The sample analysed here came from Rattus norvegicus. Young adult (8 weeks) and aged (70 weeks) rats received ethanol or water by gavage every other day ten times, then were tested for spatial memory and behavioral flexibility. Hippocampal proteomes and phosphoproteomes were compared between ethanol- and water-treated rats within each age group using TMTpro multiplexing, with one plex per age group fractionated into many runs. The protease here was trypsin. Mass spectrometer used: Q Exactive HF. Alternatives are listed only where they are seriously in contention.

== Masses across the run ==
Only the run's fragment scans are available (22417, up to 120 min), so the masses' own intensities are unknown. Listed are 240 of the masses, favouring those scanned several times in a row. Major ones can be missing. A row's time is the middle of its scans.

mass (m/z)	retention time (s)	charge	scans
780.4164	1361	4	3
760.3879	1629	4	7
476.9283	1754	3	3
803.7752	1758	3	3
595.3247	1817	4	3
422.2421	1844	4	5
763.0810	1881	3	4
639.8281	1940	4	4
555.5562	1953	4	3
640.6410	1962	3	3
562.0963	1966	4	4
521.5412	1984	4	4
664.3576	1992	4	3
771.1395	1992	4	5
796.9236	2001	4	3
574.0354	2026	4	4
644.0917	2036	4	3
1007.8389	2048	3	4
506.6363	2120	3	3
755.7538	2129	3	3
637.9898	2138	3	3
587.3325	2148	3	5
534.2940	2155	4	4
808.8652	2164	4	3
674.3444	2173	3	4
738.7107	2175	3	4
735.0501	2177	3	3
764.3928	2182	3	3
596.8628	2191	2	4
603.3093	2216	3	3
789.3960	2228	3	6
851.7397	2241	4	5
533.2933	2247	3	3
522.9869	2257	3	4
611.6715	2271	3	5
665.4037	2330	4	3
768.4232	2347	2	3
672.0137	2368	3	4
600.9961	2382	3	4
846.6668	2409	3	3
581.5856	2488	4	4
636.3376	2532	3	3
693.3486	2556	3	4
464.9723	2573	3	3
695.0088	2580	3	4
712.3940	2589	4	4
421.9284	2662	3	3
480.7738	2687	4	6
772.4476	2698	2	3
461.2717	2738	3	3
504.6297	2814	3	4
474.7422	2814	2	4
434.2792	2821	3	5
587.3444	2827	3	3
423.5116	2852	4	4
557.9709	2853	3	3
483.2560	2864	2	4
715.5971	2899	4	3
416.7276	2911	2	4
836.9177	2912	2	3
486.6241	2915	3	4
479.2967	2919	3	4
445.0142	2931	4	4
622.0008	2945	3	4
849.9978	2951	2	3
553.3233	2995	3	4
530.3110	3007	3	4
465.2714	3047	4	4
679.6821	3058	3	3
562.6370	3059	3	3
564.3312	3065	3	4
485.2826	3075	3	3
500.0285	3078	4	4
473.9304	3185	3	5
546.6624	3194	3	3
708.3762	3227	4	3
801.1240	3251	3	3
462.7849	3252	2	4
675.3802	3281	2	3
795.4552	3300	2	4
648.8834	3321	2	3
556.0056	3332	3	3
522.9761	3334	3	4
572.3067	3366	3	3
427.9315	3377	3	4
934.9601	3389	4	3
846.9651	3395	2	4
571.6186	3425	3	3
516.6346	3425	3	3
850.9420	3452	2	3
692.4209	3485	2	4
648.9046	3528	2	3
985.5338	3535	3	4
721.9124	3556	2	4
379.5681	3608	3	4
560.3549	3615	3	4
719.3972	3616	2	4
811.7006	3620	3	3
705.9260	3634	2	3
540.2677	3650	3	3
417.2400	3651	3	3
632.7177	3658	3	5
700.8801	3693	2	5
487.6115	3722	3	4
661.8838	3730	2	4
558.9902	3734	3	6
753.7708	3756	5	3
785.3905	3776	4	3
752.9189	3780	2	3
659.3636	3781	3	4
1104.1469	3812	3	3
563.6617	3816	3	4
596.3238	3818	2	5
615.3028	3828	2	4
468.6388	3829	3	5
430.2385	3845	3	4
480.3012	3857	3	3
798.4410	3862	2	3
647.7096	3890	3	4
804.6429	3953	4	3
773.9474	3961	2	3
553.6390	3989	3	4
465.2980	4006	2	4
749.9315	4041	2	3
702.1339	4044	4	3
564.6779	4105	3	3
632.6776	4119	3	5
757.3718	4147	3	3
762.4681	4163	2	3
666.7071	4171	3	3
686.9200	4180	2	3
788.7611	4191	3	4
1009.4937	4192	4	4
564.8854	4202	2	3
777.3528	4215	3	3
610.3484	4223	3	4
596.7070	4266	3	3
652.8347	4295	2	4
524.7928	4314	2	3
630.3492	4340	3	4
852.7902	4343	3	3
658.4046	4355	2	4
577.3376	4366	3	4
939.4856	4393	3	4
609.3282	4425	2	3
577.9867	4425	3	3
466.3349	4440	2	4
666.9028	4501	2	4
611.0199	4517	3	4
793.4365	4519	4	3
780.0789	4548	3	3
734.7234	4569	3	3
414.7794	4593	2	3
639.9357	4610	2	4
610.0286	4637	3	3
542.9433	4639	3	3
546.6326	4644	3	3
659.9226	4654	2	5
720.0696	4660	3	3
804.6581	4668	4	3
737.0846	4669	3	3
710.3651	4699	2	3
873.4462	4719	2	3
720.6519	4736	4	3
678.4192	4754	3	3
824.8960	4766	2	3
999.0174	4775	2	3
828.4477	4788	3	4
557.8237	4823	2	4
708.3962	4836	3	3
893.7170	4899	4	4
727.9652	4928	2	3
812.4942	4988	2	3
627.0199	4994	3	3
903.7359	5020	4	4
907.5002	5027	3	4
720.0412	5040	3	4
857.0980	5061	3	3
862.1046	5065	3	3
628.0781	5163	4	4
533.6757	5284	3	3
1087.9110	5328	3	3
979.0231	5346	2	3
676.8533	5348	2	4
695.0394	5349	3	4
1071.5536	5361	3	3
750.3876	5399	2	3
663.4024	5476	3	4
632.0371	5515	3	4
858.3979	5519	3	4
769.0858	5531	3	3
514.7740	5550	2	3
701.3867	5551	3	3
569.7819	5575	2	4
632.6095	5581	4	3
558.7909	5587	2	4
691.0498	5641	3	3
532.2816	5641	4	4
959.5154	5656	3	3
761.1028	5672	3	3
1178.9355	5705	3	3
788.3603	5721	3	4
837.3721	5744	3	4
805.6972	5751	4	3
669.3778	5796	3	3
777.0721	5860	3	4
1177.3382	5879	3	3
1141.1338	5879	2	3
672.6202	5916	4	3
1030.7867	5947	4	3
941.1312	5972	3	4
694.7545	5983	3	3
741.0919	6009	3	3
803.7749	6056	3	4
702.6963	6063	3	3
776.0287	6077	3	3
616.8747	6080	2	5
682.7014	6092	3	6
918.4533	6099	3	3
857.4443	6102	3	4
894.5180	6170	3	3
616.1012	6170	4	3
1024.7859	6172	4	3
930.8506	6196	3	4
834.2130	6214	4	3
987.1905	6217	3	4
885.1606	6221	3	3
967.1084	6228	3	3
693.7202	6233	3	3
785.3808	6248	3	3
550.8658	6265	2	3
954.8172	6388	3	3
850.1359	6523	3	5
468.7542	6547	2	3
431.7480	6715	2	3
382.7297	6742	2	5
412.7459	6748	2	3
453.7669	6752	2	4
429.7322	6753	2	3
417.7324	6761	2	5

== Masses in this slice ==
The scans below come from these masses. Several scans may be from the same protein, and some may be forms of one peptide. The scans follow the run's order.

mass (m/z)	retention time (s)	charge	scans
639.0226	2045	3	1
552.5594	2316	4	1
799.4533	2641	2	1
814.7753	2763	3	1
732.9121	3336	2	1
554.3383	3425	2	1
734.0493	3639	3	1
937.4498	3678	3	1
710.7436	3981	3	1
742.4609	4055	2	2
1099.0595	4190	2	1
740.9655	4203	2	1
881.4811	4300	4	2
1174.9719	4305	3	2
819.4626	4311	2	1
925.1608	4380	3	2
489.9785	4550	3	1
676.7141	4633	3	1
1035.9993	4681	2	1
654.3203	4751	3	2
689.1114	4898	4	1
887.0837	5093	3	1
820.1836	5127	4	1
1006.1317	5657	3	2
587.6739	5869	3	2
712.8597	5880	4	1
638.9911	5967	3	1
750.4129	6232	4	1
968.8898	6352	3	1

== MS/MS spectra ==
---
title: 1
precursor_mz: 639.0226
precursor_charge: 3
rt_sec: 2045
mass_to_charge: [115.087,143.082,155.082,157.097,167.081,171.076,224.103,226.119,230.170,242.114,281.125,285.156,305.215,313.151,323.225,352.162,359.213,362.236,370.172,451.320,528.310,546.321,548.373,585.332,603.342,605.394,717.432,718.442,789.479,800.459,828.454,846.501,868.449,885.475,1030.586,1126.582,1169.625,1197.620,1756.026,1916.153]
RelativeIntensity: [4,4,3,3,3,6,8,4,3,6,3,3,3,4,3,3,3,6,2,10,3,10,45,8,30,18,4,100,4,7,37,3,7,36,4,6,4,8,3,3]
Match: [TMTpro]-GPSGPQGPSGAP[Oxidation]GPK[TMTpro] (fairly high)
Protein: Collagen alpha-1(I) chain (Col1a1, P02454)
Ion assignments:
int(P[Oxidation]G-CO)	143.082
int(GP)	155.082
int(P[Oxidation]G)	171.076
int(PSG-H2O)	224.103
int(PQ)	226.119
int(PSG)	242.114
whole tag	305.215
int(PSGA)	313.151
b1	362.236
int(SGPQ)	370.172
y1	451.320
b3-H2O	528.310
b3	546.321
y2	548.373
b4-H2O	585.332
b4	603.342
y3	605.394
y4	718.442
y5	789.479
a6	800.459
b6	828.454
y6	846.501
b7-NH3	868.449
b7	885.475
y8	1030.586
b10	1126.582
a11	1169.625
b11	1197.620

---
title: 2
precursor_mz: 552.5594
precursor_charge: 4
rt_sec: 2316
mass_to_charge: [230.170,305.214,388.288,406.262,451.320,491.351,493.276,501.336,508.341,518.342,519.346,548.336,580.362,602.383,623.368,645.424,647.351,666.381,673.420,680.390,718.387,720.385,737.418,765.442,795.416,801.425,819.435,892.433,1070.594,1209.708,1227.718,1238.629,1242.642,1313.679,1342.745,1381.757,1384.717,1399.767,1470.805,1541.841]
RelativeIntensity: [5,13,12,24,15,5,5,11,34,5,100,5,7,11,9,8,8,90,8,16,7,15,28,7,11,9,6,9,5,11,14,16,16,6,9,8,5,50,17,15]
Match: [TMTpro]-TLM[Oxidation]AAGDK[TMTpro]DGDGK[TMTpro] (high)
Protein: Parvalbumin alpha (Pvalb, P02625)
Ion assignments:
whole tag	305.214
b1	406.262
y1	451.320
a2	491.351
b2-H2O	501.336
y2	508.341
b2	519.346
int(DK[TMTpro])	548.336
b3-CH4SO	602.383
y3	623.368
b3	666.381
b4-CH4SO	673.420
y4	680.390
int(GDK[TMTpro]D)	720.385
b4	737.418
y5	795.416
y6-H2O	1209.708
y6	1227.718
y7	1342.745
y8-H2O	1381.757
y8	1399.767
y9	1470.805
y10	1541.841

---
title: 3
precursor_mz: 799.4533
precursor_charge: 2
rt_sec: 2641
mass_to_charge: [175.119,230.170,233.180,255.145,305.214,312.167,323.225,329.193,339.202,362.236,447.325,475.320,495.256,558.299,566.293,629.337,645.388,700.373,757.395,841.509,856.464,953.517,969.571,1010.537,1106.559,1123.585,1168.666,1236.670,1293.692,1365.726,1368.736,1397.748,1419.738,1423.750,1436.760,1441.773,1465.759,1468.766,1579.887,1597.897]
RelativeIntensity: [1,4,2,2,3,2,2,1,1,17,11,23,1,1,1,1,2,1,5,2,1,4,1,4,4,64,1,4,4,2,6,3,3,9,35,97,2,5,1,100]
Match: [TMTpro]-GIP[Oxidation]GPVGAAGATGPR (fairly high)
Protein: Collagen alpha-2(I) chain (Col1a2, P02466)
Ion assignments:
y1	175.119
y2-NH3	255.145
whole tag	305.214
y3-NH3	312.167
y3	329.193
b1	362.236
a2	447.325
b2	475.320
int(P[Oxidation]GPVGA)	495.256
y6	558.299
y7	629.337
b4	645.388
y8	700.373
y9	757.395
b6	841.509
y10	856.464
y11	953.517
b8	969.571
y12	1010.537
y13-NH3	1106.559
y13	1123.585
b11	1168.666
y14	1236.670
precursor	1597.897

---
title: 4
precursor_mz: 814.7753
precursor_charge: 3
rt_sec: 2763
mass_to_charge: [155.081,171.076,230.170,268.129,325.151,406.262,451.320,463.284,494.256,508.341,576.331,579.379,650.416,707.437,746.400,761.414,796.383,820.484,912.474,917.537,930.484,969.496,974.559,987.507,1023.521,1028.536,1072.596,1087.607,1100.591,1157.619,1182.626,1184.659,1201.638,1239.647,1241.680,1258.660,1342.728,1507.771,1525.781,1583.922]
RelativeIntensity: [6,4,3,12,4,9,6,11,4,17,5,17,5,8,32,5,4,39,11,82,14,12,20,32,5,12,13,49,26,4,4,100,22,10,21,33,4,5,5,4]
Match: [TMTpro]-TGP[Oxidation]P[Oxidation]GPSGITGPP[Oxidation]GPP[Oxidation]GAAGK[TMTpro] (medium)
Protein: Collagen alpha-2(I) chain (Col1a2, P02466), if the peptide is right
Ion assignments:
int(GP)	155.081
int(GP[Oxidation])	171.076
int(P[Oxidation]GP)	268.129
int(GPP[Oxidation]G)	325.151
b1	406.262
y1	451.320
b2	463.284
y2	508.341
b3	576.331
y3	579.379
y4	650.416
y5	707.437
b5	746.400
y6	820.484
b7-H2O	912.474
y7	917.537
b7	930.484
b8-H2O	969.496
y8	974.559
b8	987.507
a9	1072.596
y9	1087.607
b9	1100.591
y10	1184.659
b10	1201.638
y11	1241.680
b11	1258.660
y12	1342.728
b14-H2O	1507.771
b14	1525.781

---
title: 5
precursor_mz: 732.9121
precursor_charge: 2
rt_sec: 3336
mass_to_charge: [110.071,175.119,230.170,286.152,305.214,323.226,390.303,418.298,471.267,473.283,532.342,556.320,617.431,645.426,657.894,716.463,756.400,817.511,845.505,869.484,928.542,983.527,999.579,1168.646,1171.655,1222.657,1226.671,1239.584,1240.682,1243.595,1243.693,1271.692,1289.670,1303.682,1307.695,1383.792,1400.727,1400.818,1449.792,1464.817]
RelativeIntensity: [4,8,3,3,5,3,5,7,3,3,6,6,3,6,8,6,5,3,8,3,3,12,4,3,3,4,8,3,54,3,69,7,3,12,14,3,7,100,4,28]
Match: [TMTpro]-INIAEM[Oxidation]AVQR (fairly high)
Protein: Contactin-associated protein 1 (Cntnap1, P97846)
Ion assignments:
y1	175.119
y2-NH3	286.152
whole tag	305.214
a1	390.303
b1	418.298
y4	473.283
b2	532.342
y5-CH4SO	556.320
a3	617.431
b3	645.426
b4	716.463
y7-CH4SO	756.400
a5	817.511
b5	845.505
y8-CH4SO	869.484
b6-CH4SO	928.542
y9-CH4SO	983.527
b7-CH4SO	999.579
precursor	1464.817

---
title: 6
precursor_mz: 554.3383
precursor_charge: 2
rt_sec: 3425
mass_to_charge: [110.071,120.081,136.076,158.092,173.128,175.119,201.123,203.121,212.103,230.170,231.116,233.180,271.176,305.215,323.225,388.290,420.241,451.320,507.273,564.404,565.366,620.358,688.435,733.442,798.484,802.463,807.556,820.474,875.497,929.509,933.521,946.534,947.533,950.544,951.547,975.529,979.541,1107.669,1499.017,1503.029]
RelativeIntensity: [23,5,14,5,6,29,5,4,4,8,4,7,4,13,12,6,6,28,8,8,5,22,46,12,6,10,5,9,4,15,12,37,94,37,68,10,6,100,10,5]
Match: [TMTpro]-DSLISIR (high)
Protein: Metabotropic glutamate receptor 1 (Grm1, P23385)
Ion assignments:
y1-NH3	158.092
y1	175.119
y2-NH3	271.176
whole tag	305.215
b1	420.241
b2	507.273
b3	620.358
y6	688.435
b4	733.442
b5-H2O	802.463
b5	820.474
precursor	1107.669

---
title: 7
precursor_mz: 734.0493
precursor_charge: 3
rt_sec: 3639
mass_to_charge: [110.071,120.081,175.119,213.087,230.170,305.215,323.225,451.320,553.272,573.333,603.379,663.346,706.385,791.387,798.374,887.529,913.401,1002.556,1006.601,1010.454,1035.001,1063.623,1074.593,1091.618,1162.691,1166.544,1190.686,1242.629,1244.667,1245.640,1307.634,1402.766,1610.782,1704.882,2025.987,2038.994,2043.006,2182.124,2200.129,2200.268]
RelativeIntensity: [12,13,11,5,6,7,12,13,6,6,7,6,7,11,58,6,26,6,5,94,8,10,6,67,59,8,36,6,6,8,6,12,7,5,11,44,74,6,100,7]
Match: [TMTpro]-REPLSFGVPDGSTGFSSR (high)
Protein: Receptor-binding cancer antigen expressed on SiSo cells (Ebag9, Q5PQP2)
Ion assignments:
immonium F	120.081
y1	175.119
int(PD)	213.087
whole tag	305.215
y5	553.272
b2-NH3	573.333
y8	798.374
b5	887.529
y9	913.401
y10	1010.454
a7	1063.623
b7-NH3	1074.593
b7	1091.618
a8	1162.691
y12	1166.544
b8	1190.686
b10	1402.766
y16	1610.782
b14	1704.882
precursor	2200.129

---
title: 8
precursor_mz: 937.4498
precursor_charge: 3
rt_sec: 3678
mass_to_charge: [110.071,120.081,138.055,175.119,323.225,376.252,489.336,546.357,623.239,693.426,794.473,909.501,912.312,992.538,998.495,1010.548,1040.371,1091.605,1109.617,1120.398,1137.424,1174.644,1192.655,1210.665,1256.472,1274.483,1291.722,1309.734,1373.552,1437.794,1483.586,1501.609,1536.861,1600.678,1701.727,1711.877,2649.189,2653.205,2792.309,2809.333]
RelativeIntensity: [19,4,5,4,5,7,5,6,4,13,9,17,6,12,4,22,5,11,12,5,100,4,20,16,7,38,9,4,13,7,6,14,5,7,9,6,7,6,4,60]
Match: [TMTpro]-ALGFTDTVTVQVHPQC[Carbamidomethyl]EC[Carbamidomethyl]QC[Carbamidomethyl]R (high)
Protein: Integrin beta (Itgb2, A0A9K3Y824)
Ion assignments:
immonium H	110.071
immonium F	120.081
y1	175.119
b1	376.252
b2	489.336
b3	546.357
y4	623.239
b4	693.426
b5	794.473
b6	909.501
y6	912.312
b7-H2O	992.538
b7	1010.548
y7	1040.371
b8-H2O	1091.605
b8	1109.617
y8-NH3	1120.398
y8	1137.424
b9-H2O	1192.655
b9	1210.665
y9-H2O	1256.472
y9	1274.483
b10-H2O	1291.722
b10	1309.734
y10	1373.552
b11	1437.794
y11	1501.609
b12	1536.861
y12	1600.678
y13	1701.727

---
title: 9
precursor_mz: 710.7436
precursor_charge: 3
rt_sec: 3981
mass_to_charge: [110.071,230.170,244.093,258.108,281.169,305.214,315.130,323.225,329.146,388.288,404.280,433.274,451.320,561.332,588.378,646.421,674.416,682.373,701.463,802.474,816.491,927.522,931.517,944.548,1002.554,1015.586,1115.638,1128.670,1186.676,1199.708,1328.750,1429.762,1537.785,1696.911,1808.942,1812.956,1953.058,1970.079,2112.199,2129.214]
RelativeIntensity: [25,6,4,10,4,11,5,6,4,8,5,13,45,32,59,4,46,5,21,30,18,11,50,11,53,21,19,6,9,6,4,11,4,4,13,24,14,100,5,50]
Match: [TMTpro]-QQLQEALAQDLHK[TMTpro] (high)
Protein: Aldehyde dehydrogenase family 3 member B1 (Aldh3b1, Q5XI42)
Ion assignments:
immonium H	110.071
int(QD)	244.093
int(QE)	258.108
whole tag	305.214
int(AQD)	315.130
int(QEA)	329.146
b1	433.274
y1	451.320
b2	561.332
y2	588.378
a3	646.421
b3	674.416
y3	701.463
b4	802.474
y4	816.491
y5-NH3	927.522
b5	931.517
y5	944.548
b6	1002.554
y6	1015.586
b7	1115.638
y7	1128.670
b8	1186.676
y8	1199.708
y9	1328.750
b10	1429.762

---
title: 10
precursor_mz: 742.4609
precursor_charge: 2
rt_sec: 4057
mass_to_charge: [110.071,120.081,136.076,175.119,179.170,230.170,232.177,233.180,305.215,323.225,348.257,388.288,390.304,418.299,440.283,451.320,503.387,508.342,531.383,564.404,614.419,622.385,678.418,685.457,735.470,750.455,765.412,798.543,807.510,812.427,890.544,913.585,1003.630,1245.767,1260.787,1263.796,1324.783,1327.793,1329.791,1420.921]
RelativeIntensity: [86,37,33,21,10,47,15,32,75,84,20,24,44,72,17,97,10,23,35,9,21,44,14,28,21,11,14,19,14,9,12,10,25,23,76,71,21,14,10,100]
Match: [TMTpro]-ILM[Oxidation]AINGK[TMTpro] (high)
Protein: Membrane-associated progesterone receptor component 1 (Pgrmc1, P70580)
Ion assignments:
whole tag	305.215
a1	390.304
b1	418.299
y1	451.320
a2	503.387
y2	508.342
b2	531.383
b3-CH4SO	614.419
y3	622.385
b3	678.418
b4-CH4SO	685.457
y4	735.470
b5-CH4SO	798.543

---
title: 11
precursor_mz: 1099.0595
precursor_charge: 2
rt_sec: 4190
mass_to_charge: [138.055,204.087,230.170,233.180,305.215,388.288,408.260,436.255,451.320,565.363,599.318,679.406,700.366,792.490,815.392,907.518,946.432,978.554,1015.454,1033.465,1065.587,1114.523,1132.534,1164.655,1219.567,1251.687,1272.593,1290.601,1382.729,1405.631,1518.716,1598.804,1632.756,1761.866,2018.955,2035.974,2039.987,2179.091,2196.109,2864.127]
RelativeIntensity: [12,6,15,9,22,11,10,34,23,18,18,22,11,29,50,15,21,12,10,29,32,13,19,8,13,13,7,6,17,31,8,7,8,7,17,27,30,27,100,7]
Match: [TMTpro]-MYTDMSVSADLNNK[TMTpro] (high)
Protein: Cullin 2 (Cul2, D4A0H4)
Ion assignments:
whole tag	305.215
a1	408.260
b1	436.255
y1	451.320
y2	565.363
b2	599.318
y3	679.406
b3	700.366
y4	792.490
b4	815.392
y5	907.518
b5	946.432
y6	978.554
b6-H2O	1015.454
b6	1033.465
y7	1065.587
b7-H2O	1114.523
b7	1132.534
y8	1164.655
b8	1219.567
y9	1251.687
b9-H2O	1272.593
b9	1290.601
y10	1382.729
b10	1405.631
b11	1518.716
y12	1598.804
b12	1632.756
y13	1761.866

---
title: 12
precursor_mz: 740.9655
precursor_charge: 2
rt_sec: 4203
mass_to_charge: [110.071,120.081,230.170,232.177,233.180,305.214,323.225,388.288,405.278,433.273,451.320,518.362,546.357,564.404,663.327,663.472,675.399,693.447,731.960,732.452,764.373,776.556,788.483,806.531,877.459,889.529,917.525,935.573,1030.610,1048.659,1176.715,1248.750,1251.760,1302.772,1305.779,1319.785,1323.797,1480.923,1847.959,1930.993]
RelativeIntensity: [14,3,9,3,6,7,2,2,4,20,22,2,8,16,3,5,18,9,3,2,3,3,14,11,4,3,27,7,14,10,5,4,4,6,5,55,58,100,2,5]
Match: [TMTpro]-QLELELK[TMTpro] (medium); [TMTpro]-QLELEIK[TMTpro] (very low)
Leucine and isoleucine cannot be told apart here.
Protein: RUN and FYVE domain containing 3 (Rufy3, A0A8I6ARF6)
Ion assignments, assuming the first:
whole tag	305.214
a1	405.278
b1	433.273
y1	451.320
a2	518.362
b2	546.357
y2	564.404
b3	675.399
y3	693.447
precursor-H2O(2+)	731.960
precursor-NH3(2+)	732.452
b4	788.483
y4	806.531
a5	889.529
b5	917.525
y5	935.573
b6	1030.610
y6	1048.659
precursor	1480.923

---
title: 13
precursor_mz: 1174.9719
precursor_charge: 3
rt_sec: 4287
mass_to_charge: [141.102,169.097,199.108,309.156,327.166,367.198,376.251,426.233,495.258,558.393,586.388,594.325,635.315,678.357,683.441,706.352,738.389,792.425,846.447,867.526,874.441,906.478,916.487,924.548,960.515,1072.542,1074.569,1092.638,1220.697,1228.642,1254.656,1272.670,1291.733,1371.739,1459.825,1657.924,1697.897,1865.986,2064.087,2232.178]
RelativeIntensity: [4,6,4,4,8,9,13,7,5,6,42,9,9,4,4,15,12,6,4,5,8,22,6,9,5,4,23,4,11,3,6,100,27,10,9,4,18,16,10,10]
Match: [TMTpro]-APLPPSGPAQAPAPTPAPTQVPTPAPAPASGPGPR (fairly high)
Protein: Contactin-associated protein 1 (Cntnap1, P97846)
Ion assignments:
int(PA-CO)	141.102
int(PA)	169.097
int(PT)	199.108
int(GPGP)	309.156
int(PTQ)	327.166
int(PAPT)	367.198
b1	376.251
int(PTQV)	426.233
int(PAPTQ)	495.258
a3	558.393
b3	586.388
int(PAPTQV)	594.325
b4	683.441
y8	738.389
b6	867.526
y10	906.478
b7	924.548
y12	1074.569
b9	1092.638
b10	1220.697
y14-H2O	1254.656
y14	1272.670
b11	1291.733
y15	1371.739
b13	1459.825
b15	1657.924
y18	1697.897
y20	1865.986
y22	2064.087
y24	2232.178

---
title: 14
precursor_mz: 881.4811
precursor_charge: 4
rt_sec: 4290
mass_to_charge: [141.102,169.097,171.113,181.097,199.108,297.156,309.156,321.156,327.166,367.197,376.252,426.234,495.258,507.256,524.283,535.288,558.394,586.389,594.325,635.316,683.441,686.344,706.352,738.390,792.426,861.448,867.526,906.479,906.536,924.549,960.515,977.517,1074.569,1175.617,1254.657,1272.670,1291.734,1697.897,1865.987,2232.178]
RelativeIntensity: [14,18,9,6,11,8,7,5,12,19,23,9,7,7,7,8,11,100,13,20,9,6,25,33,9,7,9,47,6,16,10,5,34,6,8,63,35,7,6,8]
Same neutral mass as scan 13, at another charge and at about the same time. The peaks in common include scan 13's b11, y8, y10, y12, y14, y18, y20 and y24.
Match: [TMTpro]-APLPPSGPAQAPAPTPAPTQVPTPAPAPASGPGPR (fairly high)
Protein: Contactin-associated protein 1 (Cntnap1, P97846)
Ion assignments:
int(PA-CO)	141.102
int(PA)	169.097
int(PT-CO)	171.113
int(PT-H2O)	181.097
int(PT)	199.108
int(PAQ)	297.156
int(GPGP)	309.156
int(PTQ)	327.166
int(PAPT)	367.197
b1	376.252
int(PTQV)	426.234
int(PAPTQ)	495.258
int(PPSGPA)	507.256
int(PAPTPA)	535.288
a3	558.394
b3	586.389
int(PAPTQV)	594.325
b4	683.441
y8	738.390
b6	867.526
y10	906.479
b7-H2O	906.536
b7	924.549
y11	977.517
y12	1074.569
y13	1175.617
y14-H2O	1254.657
y14	1272.670
b11	1291.734
y18	1697.897
y20	1865.987
y24	2232.178

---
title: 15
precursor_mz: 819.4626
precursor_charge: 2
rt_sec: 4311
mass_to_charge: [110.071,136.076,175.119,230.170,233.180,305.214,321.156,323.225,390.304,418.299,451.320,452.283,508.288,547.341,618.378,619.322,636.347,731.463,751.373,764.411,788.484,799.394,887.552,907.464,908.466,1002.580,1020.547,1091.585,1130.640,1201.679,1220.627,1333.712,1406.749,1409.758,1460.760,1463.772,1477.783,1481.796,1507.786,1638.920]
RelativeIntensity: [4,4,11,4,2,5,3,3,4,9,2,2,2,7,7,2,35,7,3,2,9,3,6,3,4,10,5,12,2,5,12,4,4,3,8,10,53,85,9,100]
Match: [TMTpro]-LEALGVDQAVYR (high)
Protein: Coiled-coil domain-containing protein 43 (Ccdc43, Q5BK07)
Ion assignments:
immonium Y	136.076
y1	175.119
whole tag	305.214
y2-NH3	321.156
a1	390.304
b1	418.299
y4	508.288
b2	547.341
b3	618.378
y5-NH3	619.322
y5	636.347
b4	731.463
y6	751.373
b5	788.484
b6	887.552
y8	907.464
b7	1002.580
y9	1020.547
y10	1091.585
b8	1130.640
b9	1201.679
y11	1220.627

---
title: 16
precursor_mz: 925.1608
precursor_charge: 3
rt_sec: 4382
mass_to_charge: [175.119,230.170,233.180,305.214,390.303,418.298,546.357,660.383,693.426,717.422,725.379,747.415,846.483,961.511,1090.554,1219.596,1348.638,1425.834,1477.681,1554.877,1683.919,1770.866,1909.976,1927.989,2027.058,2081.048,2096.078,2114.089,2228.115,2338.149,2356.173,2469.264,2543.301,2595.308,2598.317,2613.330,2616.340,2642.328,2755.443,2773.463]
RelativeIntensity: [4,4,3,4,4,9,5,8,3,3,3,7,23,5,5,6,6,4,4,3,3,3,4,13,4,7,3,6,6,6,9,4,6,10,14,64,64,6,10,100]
Match: [TMTpro]-IQFGNK[TMTpro]EEEEDVSPLQFR (high)
Protein: Elongator complex protein 1 (Elp1, Q8VHU4)
Ion assignments:
y1	175.119
whole tag	305.214
a1	390.303
b1	418.298
b2	546.357
y5	660.383
b3	693.426
y6	747.415
y7	846.483
y8	961.511
y9	1090.554
y10	1219.596
y11	1348.638
b7	1425.834
y12	1477.681
b8	1554.877
b9	1683.919
y13	1909.976
b11	1927.989
b12	2027.058
y15	2081.048
b13-H2O	2096.078
b13	2114.089
y16	2228.115
y17-H2O	2338.149
y17	2356.173
precursor	2773.463

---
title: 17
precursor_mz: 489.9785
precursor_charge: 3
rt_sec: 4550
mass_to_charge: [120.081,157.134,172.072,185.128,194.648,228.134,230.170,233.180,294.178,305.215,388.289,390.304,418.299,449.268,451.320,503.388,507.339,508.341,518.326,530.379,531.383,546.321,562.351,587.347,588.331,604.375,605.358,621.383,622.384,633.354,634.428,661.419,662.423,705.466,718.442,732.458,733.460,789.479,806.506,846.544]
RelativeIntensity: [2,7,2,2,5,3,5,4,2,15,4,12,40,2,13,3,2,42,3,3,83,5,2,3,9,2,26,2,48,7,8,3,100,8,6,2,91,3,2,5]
Compared with scan 10, this peptide measures about 15.99 Da lighter. Shared peaks include that scan's b1, b2, y1, y2 and y3. Moved by the same mass: scan 10's b3 to 662.423.
Match: [TMTpro]-ILMAINGK[TMTpro] (high)
Protein: Membrane-associated progesterone receptor component 1 (Pgrmc1, P70580)
Ion assignments:
int(AI-CO)	157.134
int(NG)	172.072
int(AI)	185.128
int(IN)	228.134
whole tag	305.215
a1	390.304
b1	418.299
y1	451.320
a2	503.388
y2	508.341
b2	531.383
y3-H2O	604.375
y3-NH3	605.358
y3	622.384
a3	634.428
b3	662.423
a4	705.466
y4-NH3	718.442
b4	733.460
y5-NH3	789.479
y5	806.506
b5	846.544

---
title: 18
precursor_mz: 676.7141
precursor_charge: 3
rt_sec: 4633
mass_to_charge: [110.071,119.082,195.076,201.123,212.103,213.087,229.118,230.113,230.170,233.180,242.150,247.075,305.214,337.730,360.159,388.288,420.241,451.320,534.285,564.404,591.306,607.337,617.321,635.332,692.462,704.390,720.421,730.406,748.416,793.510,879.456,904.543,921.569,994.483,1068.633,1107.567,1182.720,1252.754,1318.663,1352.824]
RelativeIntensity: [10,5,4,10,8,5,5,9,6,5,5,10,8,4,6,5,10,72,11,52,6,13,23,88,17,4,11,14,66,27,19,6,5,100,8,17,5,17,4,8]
Match: [TMTpro]-DNTIMDLQTQLK[TMTpro] (high)
Protein: ELKS/Rab6-interacting/CAST family member 1 (Erc1, Q811U3)
Ion assignments:
int(DL-CO)	201.123
int(QT-H2O)	212.103
int(DL)	229.118
int(QT)	230.113
int(LQ)	242.150
int(MD)	247.075
whole tag	305.214
int(IMD)	360.159
b1	420.241
y1	451.320
b2	534.285
y2	564.404
a3	607.337
b3-H2O	617.321
b3	635.332
y3	692.462
a4	720.421
b4-H2O	730.406
b4	748.416
y4	793.510
b5	879.456
y5-NH3	904.543
y5	921.569
b6	994.483
b7	1107.567
b9-H2O	1318.663

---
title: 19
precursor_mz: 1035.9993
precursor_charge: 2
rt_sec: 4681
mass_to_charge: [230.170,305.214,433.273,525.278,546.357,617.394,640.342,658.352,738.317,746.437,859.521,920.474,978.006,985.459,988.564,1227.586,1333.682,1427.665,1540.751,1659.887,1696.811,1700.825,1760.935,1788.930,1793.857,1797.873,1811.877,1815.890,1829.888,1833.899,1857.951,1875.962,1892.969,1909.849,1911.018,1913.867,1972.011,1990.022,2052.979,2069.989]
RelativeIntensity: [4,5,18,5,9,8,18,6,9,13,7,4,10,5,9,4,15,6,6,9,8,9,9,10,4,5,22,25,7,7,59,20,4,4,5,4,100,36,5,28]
Match: [TMTpro]-QLAELETEDGLRES[Phospho]P (high)
Protein: Myotubularin-related protein 9 (Mtmr9, A6K6G4)
Ion assignments:
whole tag	305.214
b1	433.273
b2	546.357
b3	617.394
y6-H3PO4	640.342
y6	738.317
b4	746.437
b5	859.521
y9-H3PO4	985.459
b6	988.564
y11-H3PO4	1227.586
b9	1333.682
y13-H3PO4	1427.665
y14-H3PO4	1540.751
b12	1659.887
a13	1760.935
b13	1788.930
b14-H3PO4	1857.951

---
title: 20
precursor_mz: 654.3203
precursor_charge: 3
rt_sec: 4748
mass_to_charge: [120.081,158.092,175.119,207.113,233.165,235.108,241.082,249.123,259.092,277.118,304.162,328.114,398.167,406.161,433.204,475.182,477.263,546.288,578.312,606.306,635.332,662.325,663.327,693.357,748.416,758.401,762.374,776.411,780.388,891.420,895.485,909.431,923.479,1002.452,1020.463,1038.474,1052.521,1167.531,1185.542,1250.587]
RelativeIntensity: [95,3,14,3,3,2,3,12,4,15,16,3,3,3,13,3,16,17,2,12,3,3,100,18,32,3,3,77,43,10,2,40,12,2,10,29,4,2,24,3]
Match: [TMTpro]-GDEGIFEESFIEER (high)
Protein: RCG36369, isoform CRA_b (rCG_36369, A6IQ98)
Ion assignments:
immonium F	120.081
y1-NH3	158.092
y1	175.119
int(SF-CO)	207.113
int(SF)	235.108
int(EE-H2O)	241.082
int(FE-CO)	249.123
int(EE)	259.092
int(FE)	277.118
y2	304.162
int(FEE)	406.161
y3	433.204
b2	477.263
y4	546.288
a3	578.312
b3	606.306
a4	635.332
b4	663.327
y5	693.357
a5	748.416
b5-H2O	758.401
y6-H2O	762.374
b5	776.411
y6	780.388
y7-H2O	891.420
a6	895.485
y7	909.431
b6	923.479
y8-H2O	1020.463
y8	1038.474
b7	1052.521
y9-H2O	1167.531
y9	1185.542
b9-H2O	1250.587

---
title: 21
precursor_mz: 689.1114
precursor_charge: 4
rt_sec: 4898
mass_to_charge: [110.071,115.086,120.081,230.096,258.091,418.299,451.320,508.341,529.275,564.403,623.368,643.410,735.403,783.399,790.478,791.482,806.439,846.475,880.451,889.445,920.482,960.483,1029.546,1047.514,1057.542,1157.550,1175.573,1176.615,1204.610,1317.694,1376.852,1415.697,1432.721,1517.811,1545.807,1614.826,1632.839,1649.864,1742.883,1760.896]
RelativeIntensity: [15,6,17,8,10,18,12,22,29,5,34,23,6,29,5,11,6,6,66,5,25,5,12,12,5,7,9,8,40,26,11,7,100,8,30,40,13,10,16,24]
Match: [TMTpro]-VMAEANHFIDLSQIPC[Carbamidomethyl]N[Deamidated]GK[TMTpro] (high)
Protein: UDP-N-acetylglucosamine--peptide N-acetylglucosaminyltransferase 110 kDa subunit (Ogt, P56558)
Ion assignments:
immonium H	110.071
immonium F	120.081
int(PC[Carbamidomethyl]-CO)	230.096
int(PC[Carbamidomethyl])	258.091
y1	451.320
y2	508.341
b7(2+)	529.275
y3	623.368
b4	735.403
y4	783.399
b5	806.439
y5	880.451
b6	920.482
a7	1029.546
b7	1057.542
y18(2+)	1175.573
a8	1176.615
b8	1204.610
b9	1317.694
b10-NH3	1415.697
b10	1432.721
a11	1517.811
b11	1545.807
b12-H2O	1614.826
b12	1632.839
b13-H2O	1742.883
b13	1760.896

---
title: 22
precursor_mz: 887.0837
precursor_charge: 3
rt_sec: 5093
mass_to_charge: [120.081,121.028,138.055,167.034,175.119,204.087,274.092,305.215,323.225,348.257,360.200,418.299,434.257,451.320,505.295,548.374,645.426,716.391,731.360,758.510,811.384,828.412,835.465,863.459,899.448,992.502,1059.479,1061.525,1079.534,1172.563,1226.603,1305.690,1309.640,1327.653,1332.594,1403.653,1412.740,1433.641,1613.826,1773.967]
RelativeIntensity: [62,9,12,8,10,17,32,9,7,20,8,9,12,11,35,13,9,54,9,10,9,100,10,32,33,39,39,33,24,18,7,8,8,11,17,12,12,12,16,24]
Match: [TMTpro]-EAPNFESFTC[Carbamidomethyl]LC[Carbamidomethyl]APGWQGQR (high)
Protein: Neurogenic locus notch homolog protein 2 (Notch2, Q9QW30)
Ion assignments:
immonium F	120.081
y1	175.119
whole tag	305.215
y3	360.200
b1	434.257
b2	505.295
b4	716.391
y6	731.360
y7-NH3	811.384
y7	828.412
a5	835.465
b5	863.459
y8	899.448
b6	992.502
y9	1059.479
b7-H2O	1061.525
b7	1079.534
y10	1172.563
b8	1226.603
b9-H2O	1309.640
b9	1327.653
y11	1332.594
y12	1433.641

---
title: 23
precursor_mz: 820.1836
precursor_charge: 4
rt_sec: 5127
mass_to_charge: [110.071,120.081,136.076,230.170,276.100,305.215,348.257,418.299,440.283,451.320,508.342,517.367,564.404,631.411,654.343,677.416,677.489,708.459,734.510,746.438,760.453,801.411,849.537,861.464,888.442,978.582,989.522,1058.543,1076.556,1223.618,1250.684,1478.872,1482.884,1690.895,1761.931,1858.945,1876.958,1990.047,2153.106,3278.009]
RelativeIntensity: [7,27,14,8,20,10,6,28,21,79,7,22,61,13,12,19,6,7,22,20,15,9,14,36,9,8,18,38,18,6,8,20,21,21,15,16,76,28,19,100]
Match: no confident match

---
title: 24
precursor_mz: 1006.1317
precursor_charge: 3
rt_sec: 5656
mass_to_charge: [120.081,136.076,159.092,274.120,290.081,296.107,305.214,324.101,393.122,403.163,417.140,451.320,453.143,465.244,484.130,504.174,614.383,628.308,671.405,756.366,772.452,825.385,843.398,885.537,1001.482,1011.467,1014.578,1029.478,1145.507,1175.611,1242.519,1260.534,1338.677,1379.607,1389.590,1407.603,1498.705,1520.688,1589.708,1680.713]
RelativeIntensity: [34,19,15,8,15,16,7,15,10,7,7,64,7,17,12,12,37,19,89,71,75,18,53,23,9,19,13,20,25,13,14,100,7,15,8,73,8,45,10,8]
Match: [TMTpro]-C[Carbamidomethyl]YQSWDDFIC[Carbamidomethyl]YC[Carbamidomethyl]ELTGYK[TMTpro] (high)
Protein: Contactin-associated protein 1 (Cntnap1, P97846)
Ion assignments:
immonium F	120.081
immonium Y	136.076
immonium W	159.092
int(SW)	274.120
int(C[Carbamidomethyl]E)	290.081
int(C[Carbamidomethyl]Y-CO)	296.107
whole tag	305.214
int(C[Carbamidomethyl]Y)	324.101
int(C[Carbamidomethyl]EL)	403.163
int(WDD)	417.140
y1	451.320
int(YC[Carbamidomethyl]E)	453.143
b1	465.244
int(C[Carbamidomethyl]YC[Carbamidomethyl])	484.130
int(SWDD)	504.174
y2	614.383
b2	628.308
y3	671.405
b3	756.366
y4	772.452
b4-H2O	825.385
b4	843.398
y5	885.537
a5	1001.482
b5-H2O	1011.467
y6	1014.578
b5	1029.478

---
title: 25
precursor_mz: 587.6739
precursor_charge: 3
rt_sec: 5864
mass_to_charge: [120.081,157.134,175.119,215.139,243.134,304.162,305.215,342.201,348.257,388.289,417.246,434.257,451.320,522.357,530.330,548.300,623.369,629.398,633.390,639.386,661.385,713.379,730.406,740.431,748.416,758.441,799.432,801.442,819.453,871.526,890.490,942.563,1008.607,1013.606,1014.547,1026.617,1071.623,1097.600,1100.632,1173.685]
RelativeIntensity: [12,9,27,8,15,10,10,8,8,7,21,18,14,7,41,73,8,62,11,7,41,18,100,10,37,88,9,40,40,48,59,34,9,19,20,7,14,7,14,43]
Match: [TMTpro]-ENLSAALEVILER (high)
Protein: Alpha-catulin (Ctnnal1, D4A739)
Ion assignments:
y1	175.119
int(LE-CO)	215.139
int(LE)	243.134
y2	304.162
whole tag	305.215
int(LEV)	342.201
y3	417.246
b1	434.257
y4	530.330
b2	548.300
y5	629.398
a3	633.390
b3	661.385
b4-H2O	730.406
y6-H2O	740.431
b4	748.416
y6	758.441
b5-H2O	801.442
b5	819.453
y7	871.526
b6	890.490
y8	942.563
y9	1013.606
y10	1100.632

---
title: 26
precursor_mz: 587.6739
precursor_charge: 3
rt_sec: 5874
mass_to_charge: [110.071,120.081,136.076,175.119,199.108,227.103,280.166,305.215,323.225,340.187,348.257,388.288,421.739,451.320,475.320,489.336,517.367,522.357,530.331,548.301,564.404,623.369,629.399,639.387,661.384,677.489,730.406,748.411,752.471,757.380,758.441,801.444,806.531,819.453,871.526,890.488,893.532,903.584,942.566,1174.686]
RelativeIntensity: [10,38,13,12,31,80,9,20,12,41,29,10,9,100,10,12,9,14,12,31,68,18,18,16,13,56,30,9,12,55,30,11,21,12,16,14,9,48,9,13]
Same precursor as scan 25 and at about the same time. Recurring here: scan 25's b5, b6, y1, y4, y5, y6, y7 and y8.
Match: [TMTpro]-ENLSAALEVILER (high)
Protein: Alpha-catulin (Ctnnal1, D4A739)
Ion assignments:
y1	175.119
whole tag	305.215
y4	530.331
b2	548.301
y5	629.399
b3	661.384
b4-H2O	730.406
b4	748.411
y6	758.441
b5-H2O	801.444
b5	819.453
y7	871.526
b6	890.488
y8	942.566

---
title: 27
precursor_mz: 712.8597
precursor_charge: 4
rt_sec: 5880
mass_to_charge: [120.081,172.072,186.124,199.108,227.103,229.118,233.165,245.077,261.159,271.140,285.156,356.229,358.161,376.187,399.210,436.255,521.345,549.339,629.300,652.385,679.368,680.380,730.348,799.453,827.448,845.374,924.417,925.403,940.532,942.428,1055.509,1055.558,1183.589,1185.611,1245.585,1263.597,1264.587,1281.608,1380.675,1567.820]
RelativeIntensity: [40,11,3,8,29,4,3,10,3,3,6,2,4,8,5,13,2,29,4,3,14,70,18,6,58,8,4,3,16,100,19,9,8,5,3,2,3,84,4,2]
Match: [TMTpro]-MIMFLDELGNVPELPDTTEHSR (high)
Protein: Ras GTPase-activating protein 1 (Rasa1, P50904)
Ion assignments:
immonium F	120.081
int(GN)	172.072
int(PE-CO)	199.108
int(PE)	227.103
int(LD)	229.118
int(FL-CO)	233.165
int(DE)	245.077
int(FL)	261.159
int(GNV)	271.140
int(LGN)	285.156
int(LDE)	358.161
int(FLD)	376.187
y3	399.210
b1	436.255
a2	521.345
b2	549.339
y5	629.300
a3	652.385
b3	680.380
y6	730.348
a4	799.453
b4	827.448
y7	845.374
y8-H2O	924.417
y8-NH3	925.403
b5	940.532
y8	942.428
y9	1055.509
b6	1055.558
y11-H2O	1263.597
y11-NH3	1264.587
y11	1281.608
y12	1380.675
b11	1567.820

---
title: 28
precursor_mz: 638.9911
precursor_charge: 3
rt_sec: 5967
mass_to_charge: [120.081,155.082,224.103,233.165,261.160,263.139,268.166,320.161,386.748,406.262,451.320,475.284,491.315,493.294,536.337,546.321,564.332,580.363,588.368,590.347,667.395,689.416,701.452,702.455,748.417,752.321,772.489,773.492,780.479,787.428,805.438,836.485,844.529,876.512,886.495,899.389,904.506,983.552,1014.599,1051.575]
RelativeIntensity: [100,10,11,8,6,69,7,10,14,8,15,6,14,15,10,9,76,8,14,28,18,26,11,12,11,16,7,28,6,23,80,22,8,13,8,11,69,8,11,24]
Match: [TMTpro]-TSAPSGVFLENMGGPF (high)
Protein: Contactin-associated protein 1 (Cntnap1, P97846)
Ion assignments:
immonium F	120.081
int(GP)	155.082
int(FL-CO)	233.165
int(FL)	261.160
y2	263.139
y3	320.161
b1	406.262
b2-H2O	475.284
b2	493.294
a3	536.337
b3-H2O	546.321
b3	564.332
b5	748.417
b6-H2O	787.428
b6	805.438
a7	876.512
b7-H2O	886.495
b7	904.506
b8	1051.575

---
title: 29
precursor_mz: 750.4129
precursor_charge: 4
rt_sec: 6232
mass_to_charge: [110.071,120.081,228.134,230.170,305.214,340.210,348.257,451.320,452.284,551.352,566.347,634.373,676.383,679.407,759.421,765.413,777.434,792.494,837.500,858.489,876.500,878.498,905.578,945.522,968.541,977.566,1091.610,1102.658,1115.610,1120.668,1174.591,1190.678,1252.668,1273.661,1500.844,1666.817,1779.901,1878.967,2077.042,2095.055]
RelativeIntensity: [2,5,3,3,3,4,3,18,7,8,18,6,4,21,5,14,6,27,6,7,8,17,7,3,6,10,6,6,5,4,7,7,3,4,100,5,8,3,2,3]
Match: [TMTpro]-FVQLINTVLNGDQHFMSALDK[TMTpro] (high)
Protein: Cullin 2 (Cul2, D4A0H4)
Ion assignments:
immonium H	110.071
immonium F	120.081
int(VQ)	228.134
whole tag	305.214
y1	451.320
b1	452.284
b2	551.352
y2	566.347
b3	679.407
b4	792.494
y5	837.500
b5	905.578
y6	968.541
b7-H2O	1102.658
y7	1115.610
b7	1120.668
y8	1252.668
y12	1666.817
y13	1779.901
y14	1878.967
y16-NH3	2077.042

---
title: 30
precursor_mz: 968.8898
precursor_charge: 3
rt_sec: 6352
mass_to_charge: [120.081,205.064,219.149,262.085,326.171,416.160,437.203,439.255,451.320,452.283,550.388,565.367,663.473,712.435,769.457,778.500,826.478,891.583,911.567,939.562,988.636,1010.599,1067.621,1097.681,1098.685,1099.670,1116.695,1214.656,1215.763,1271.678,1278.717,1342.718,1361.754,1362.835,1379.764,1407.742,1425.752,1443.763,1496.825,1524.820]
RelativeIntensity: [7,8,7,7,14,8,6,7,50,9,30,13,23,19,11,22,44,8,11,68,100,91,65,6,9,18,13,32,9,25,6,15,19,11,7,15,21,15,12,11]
Match: [TMTpro]-FLFGGLAGM[Oxidation]GATVFVQPLDLVK[TMTpro] (high)
Protein: Mitochondrial 2-oxoglutarate/malate carrier protein (Slc25a11, A6HG73)
Ion assignments:
immonium F	120.081
int(GM[Oxidation])	205.064
int(GM[Oxidation]G)	262.085
int(PLD)	326.171
int(PLDL)	439.255
y1	451.320
b1	452.283
y2	550.388
b2	565.367
y3	663.473
b3	712.435
b4	769.457
y4	778.500
b5	826.478
y5	891.583
a6	911.567
b6	939.562
y6	988.636
b7	1010.599
b8	1067.621
y7-H2O	1098.685
y7-NH3	1099.670
y7	1116.695
b9	1214.656
y8	1215.763
b10	1271.678
b11-CH4SO	1278.717
b11	1342.718
y9	1362.835
b12-CH4SO	1379.764
b12-H2O	1425.752
b12	1443.763
b13-H2O	1524.820

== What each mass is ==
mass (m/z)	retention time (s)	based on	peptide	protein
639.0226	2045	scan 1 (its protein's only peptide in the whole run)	[TMTpro]-GPSGPQGPSGAP[Oxidation]GPK[TMTpro]	Col1a1 (rests on one peptide)
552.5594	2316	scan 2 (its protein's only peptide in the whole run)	[TMTpro]-TLM[Oxidation]AAGDK[TMTpro]DGDGK[TMTpro]	Pvalb (rests on one peptide)
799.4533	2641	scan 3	[TMTpro]-GIP[Oxidation]GPVGAAGATGPR	Col1a2
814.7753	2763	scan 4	[TMTpro]-TGP[Oxidation]P[Oxidation]GPSGITGPP[Oxidation]GPP[Oxidation]GAAGK[TMTpro] (uncertain)	Col1a2, if the peptide is right
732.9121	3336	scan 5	[TMTpro]-INIAEM[Oxidation]AVQR	Cntnap1
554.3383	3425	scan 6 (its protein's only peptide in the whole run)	[TMTpro]-DSLISIR	Grm1 (rests on one peptide)
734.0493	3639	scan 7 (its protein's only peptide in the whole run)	[TMTpro]-REPLSFGVPDGSTGFSSR	Ebag9 (rests on one peptide)
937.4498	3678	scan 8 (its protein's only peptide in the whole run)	[TMTpro]-ALGFTDTVTVQVHPQC[Carbamidomethyl]EC[Carbamidomethyl]QC[Carbamidomethyl]R	Itgb2 (rests on one peptide)
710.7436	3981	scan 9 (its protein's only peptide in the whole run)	[TMTpro]-QQLQEALAQDLHK[TMTpro]	Aldh3b1 (rests on one peptide)
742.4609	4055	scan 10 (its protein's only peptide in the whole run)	[TMTpro]-ILM[Oxidation]AINGK[TMTpro]	Pgrmc1 (rests on one peptide)
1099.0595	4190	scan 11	[TMTpro]-MYTDMSVSADLNNK[TMTpro]	Cul2
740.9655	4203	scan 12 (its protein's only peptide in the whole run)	[TMTpro]-QLELELK[TMTpro] (I or L uncertain)	Rufy3 (rests on one peptide)
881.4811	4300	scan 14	[TMTpro]-APLPPSGPAQAPAPTPAPTQVPTPAPAPASGPGPR	Cntnap1
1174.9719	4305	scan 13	[TMTpro]-APLPPSGPAQAPAPTPAPTQVPTPAPAPASGPGPR	Cntnap1
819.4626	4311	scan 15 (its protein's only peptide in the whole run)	[TMTpro]-LEALGVDQAVYR	Ccdc43 (rests on one peptide)
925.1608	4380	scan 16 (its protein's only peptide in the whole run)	[TMTpro]-IQFGNK[TMTpro]EEEEDVSPLQFR	Elp1 (rests on one peptide)
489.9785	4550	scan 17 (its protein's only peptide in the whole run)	[TMTpro]-ILMAINGK[TMTpro]	Pgrmc1 (rests on one peptide)
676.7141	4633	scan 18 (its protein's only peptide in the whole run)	[TMTpro]-DNTIMDLQTQLK[TMTpro]	Erc1 (rests on one peptide)
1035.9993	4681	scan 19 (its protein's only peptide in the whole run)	[TMTpro]-QLAELETEDGLRES[Phospho]P	Mtmr9 (rests on one peptide)
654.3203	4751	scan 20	[TMTpro]-GDEGIFEESFIEER	RCG36369, isoform CRA_b (A6IQ98)
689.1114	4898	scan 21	[TMTpro]-VMAEANHFIDLSQIPC[Carbamidomethyl]N[Deamidated]GK[TMTpro]	Ogt
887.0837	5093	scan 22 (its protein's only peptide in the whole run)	[TMTpro]-EAPNFESFTC[Carbamidomethyl]LC[Carbamidomethyl]APGWQGQR	Notch2 (rests on one peptide)
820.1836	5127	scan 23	unlabelled	-
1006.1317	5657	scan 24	[TMTpro]-C[Carbamidomethyl]YQSWDDFIC[Carbamidomethyl]YC[Carbamidomethyl]ELTGYK[TMTpro]	Cntnap1
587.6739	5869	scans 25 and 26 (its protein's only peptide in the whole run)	[TMTpro]-ENLSAALEVILER	Ctnnal1 (rests on one peptide)
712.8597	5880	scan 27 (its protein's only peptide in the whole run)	[TMTpro]-MIMFLDELGNVPELPDTTEHSR	Rasa1 (rests on one peptide)
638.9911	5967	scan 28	[TMTpro]-TSAPSGVFLENMGGPF	Cntnap1
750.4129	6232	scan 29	[TMTpro]-FVQLINTVLNGDQHFMSALDK[TMTpro]	Cul2
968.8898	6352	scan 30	[TMTpro]-FLFGGLAGM[Oxidation]GATVFVQPLDLVK[TMTpro]	Slc25a11

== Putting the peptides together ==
- Scans 5, 13, 14, 24 and 28: 4 peptides of Contactin-associated protein 1 (Cntnap1, P97846). These scans cover residues 333-342, 556-573, 816-831 and 1333-1367 of its 1381 residues.
- Scans 11 and 29: 2 peptides of Cullin 2 (Cul2, D4A0H4). These scans cover residues 350-370 and 476-489 of its 745 residues.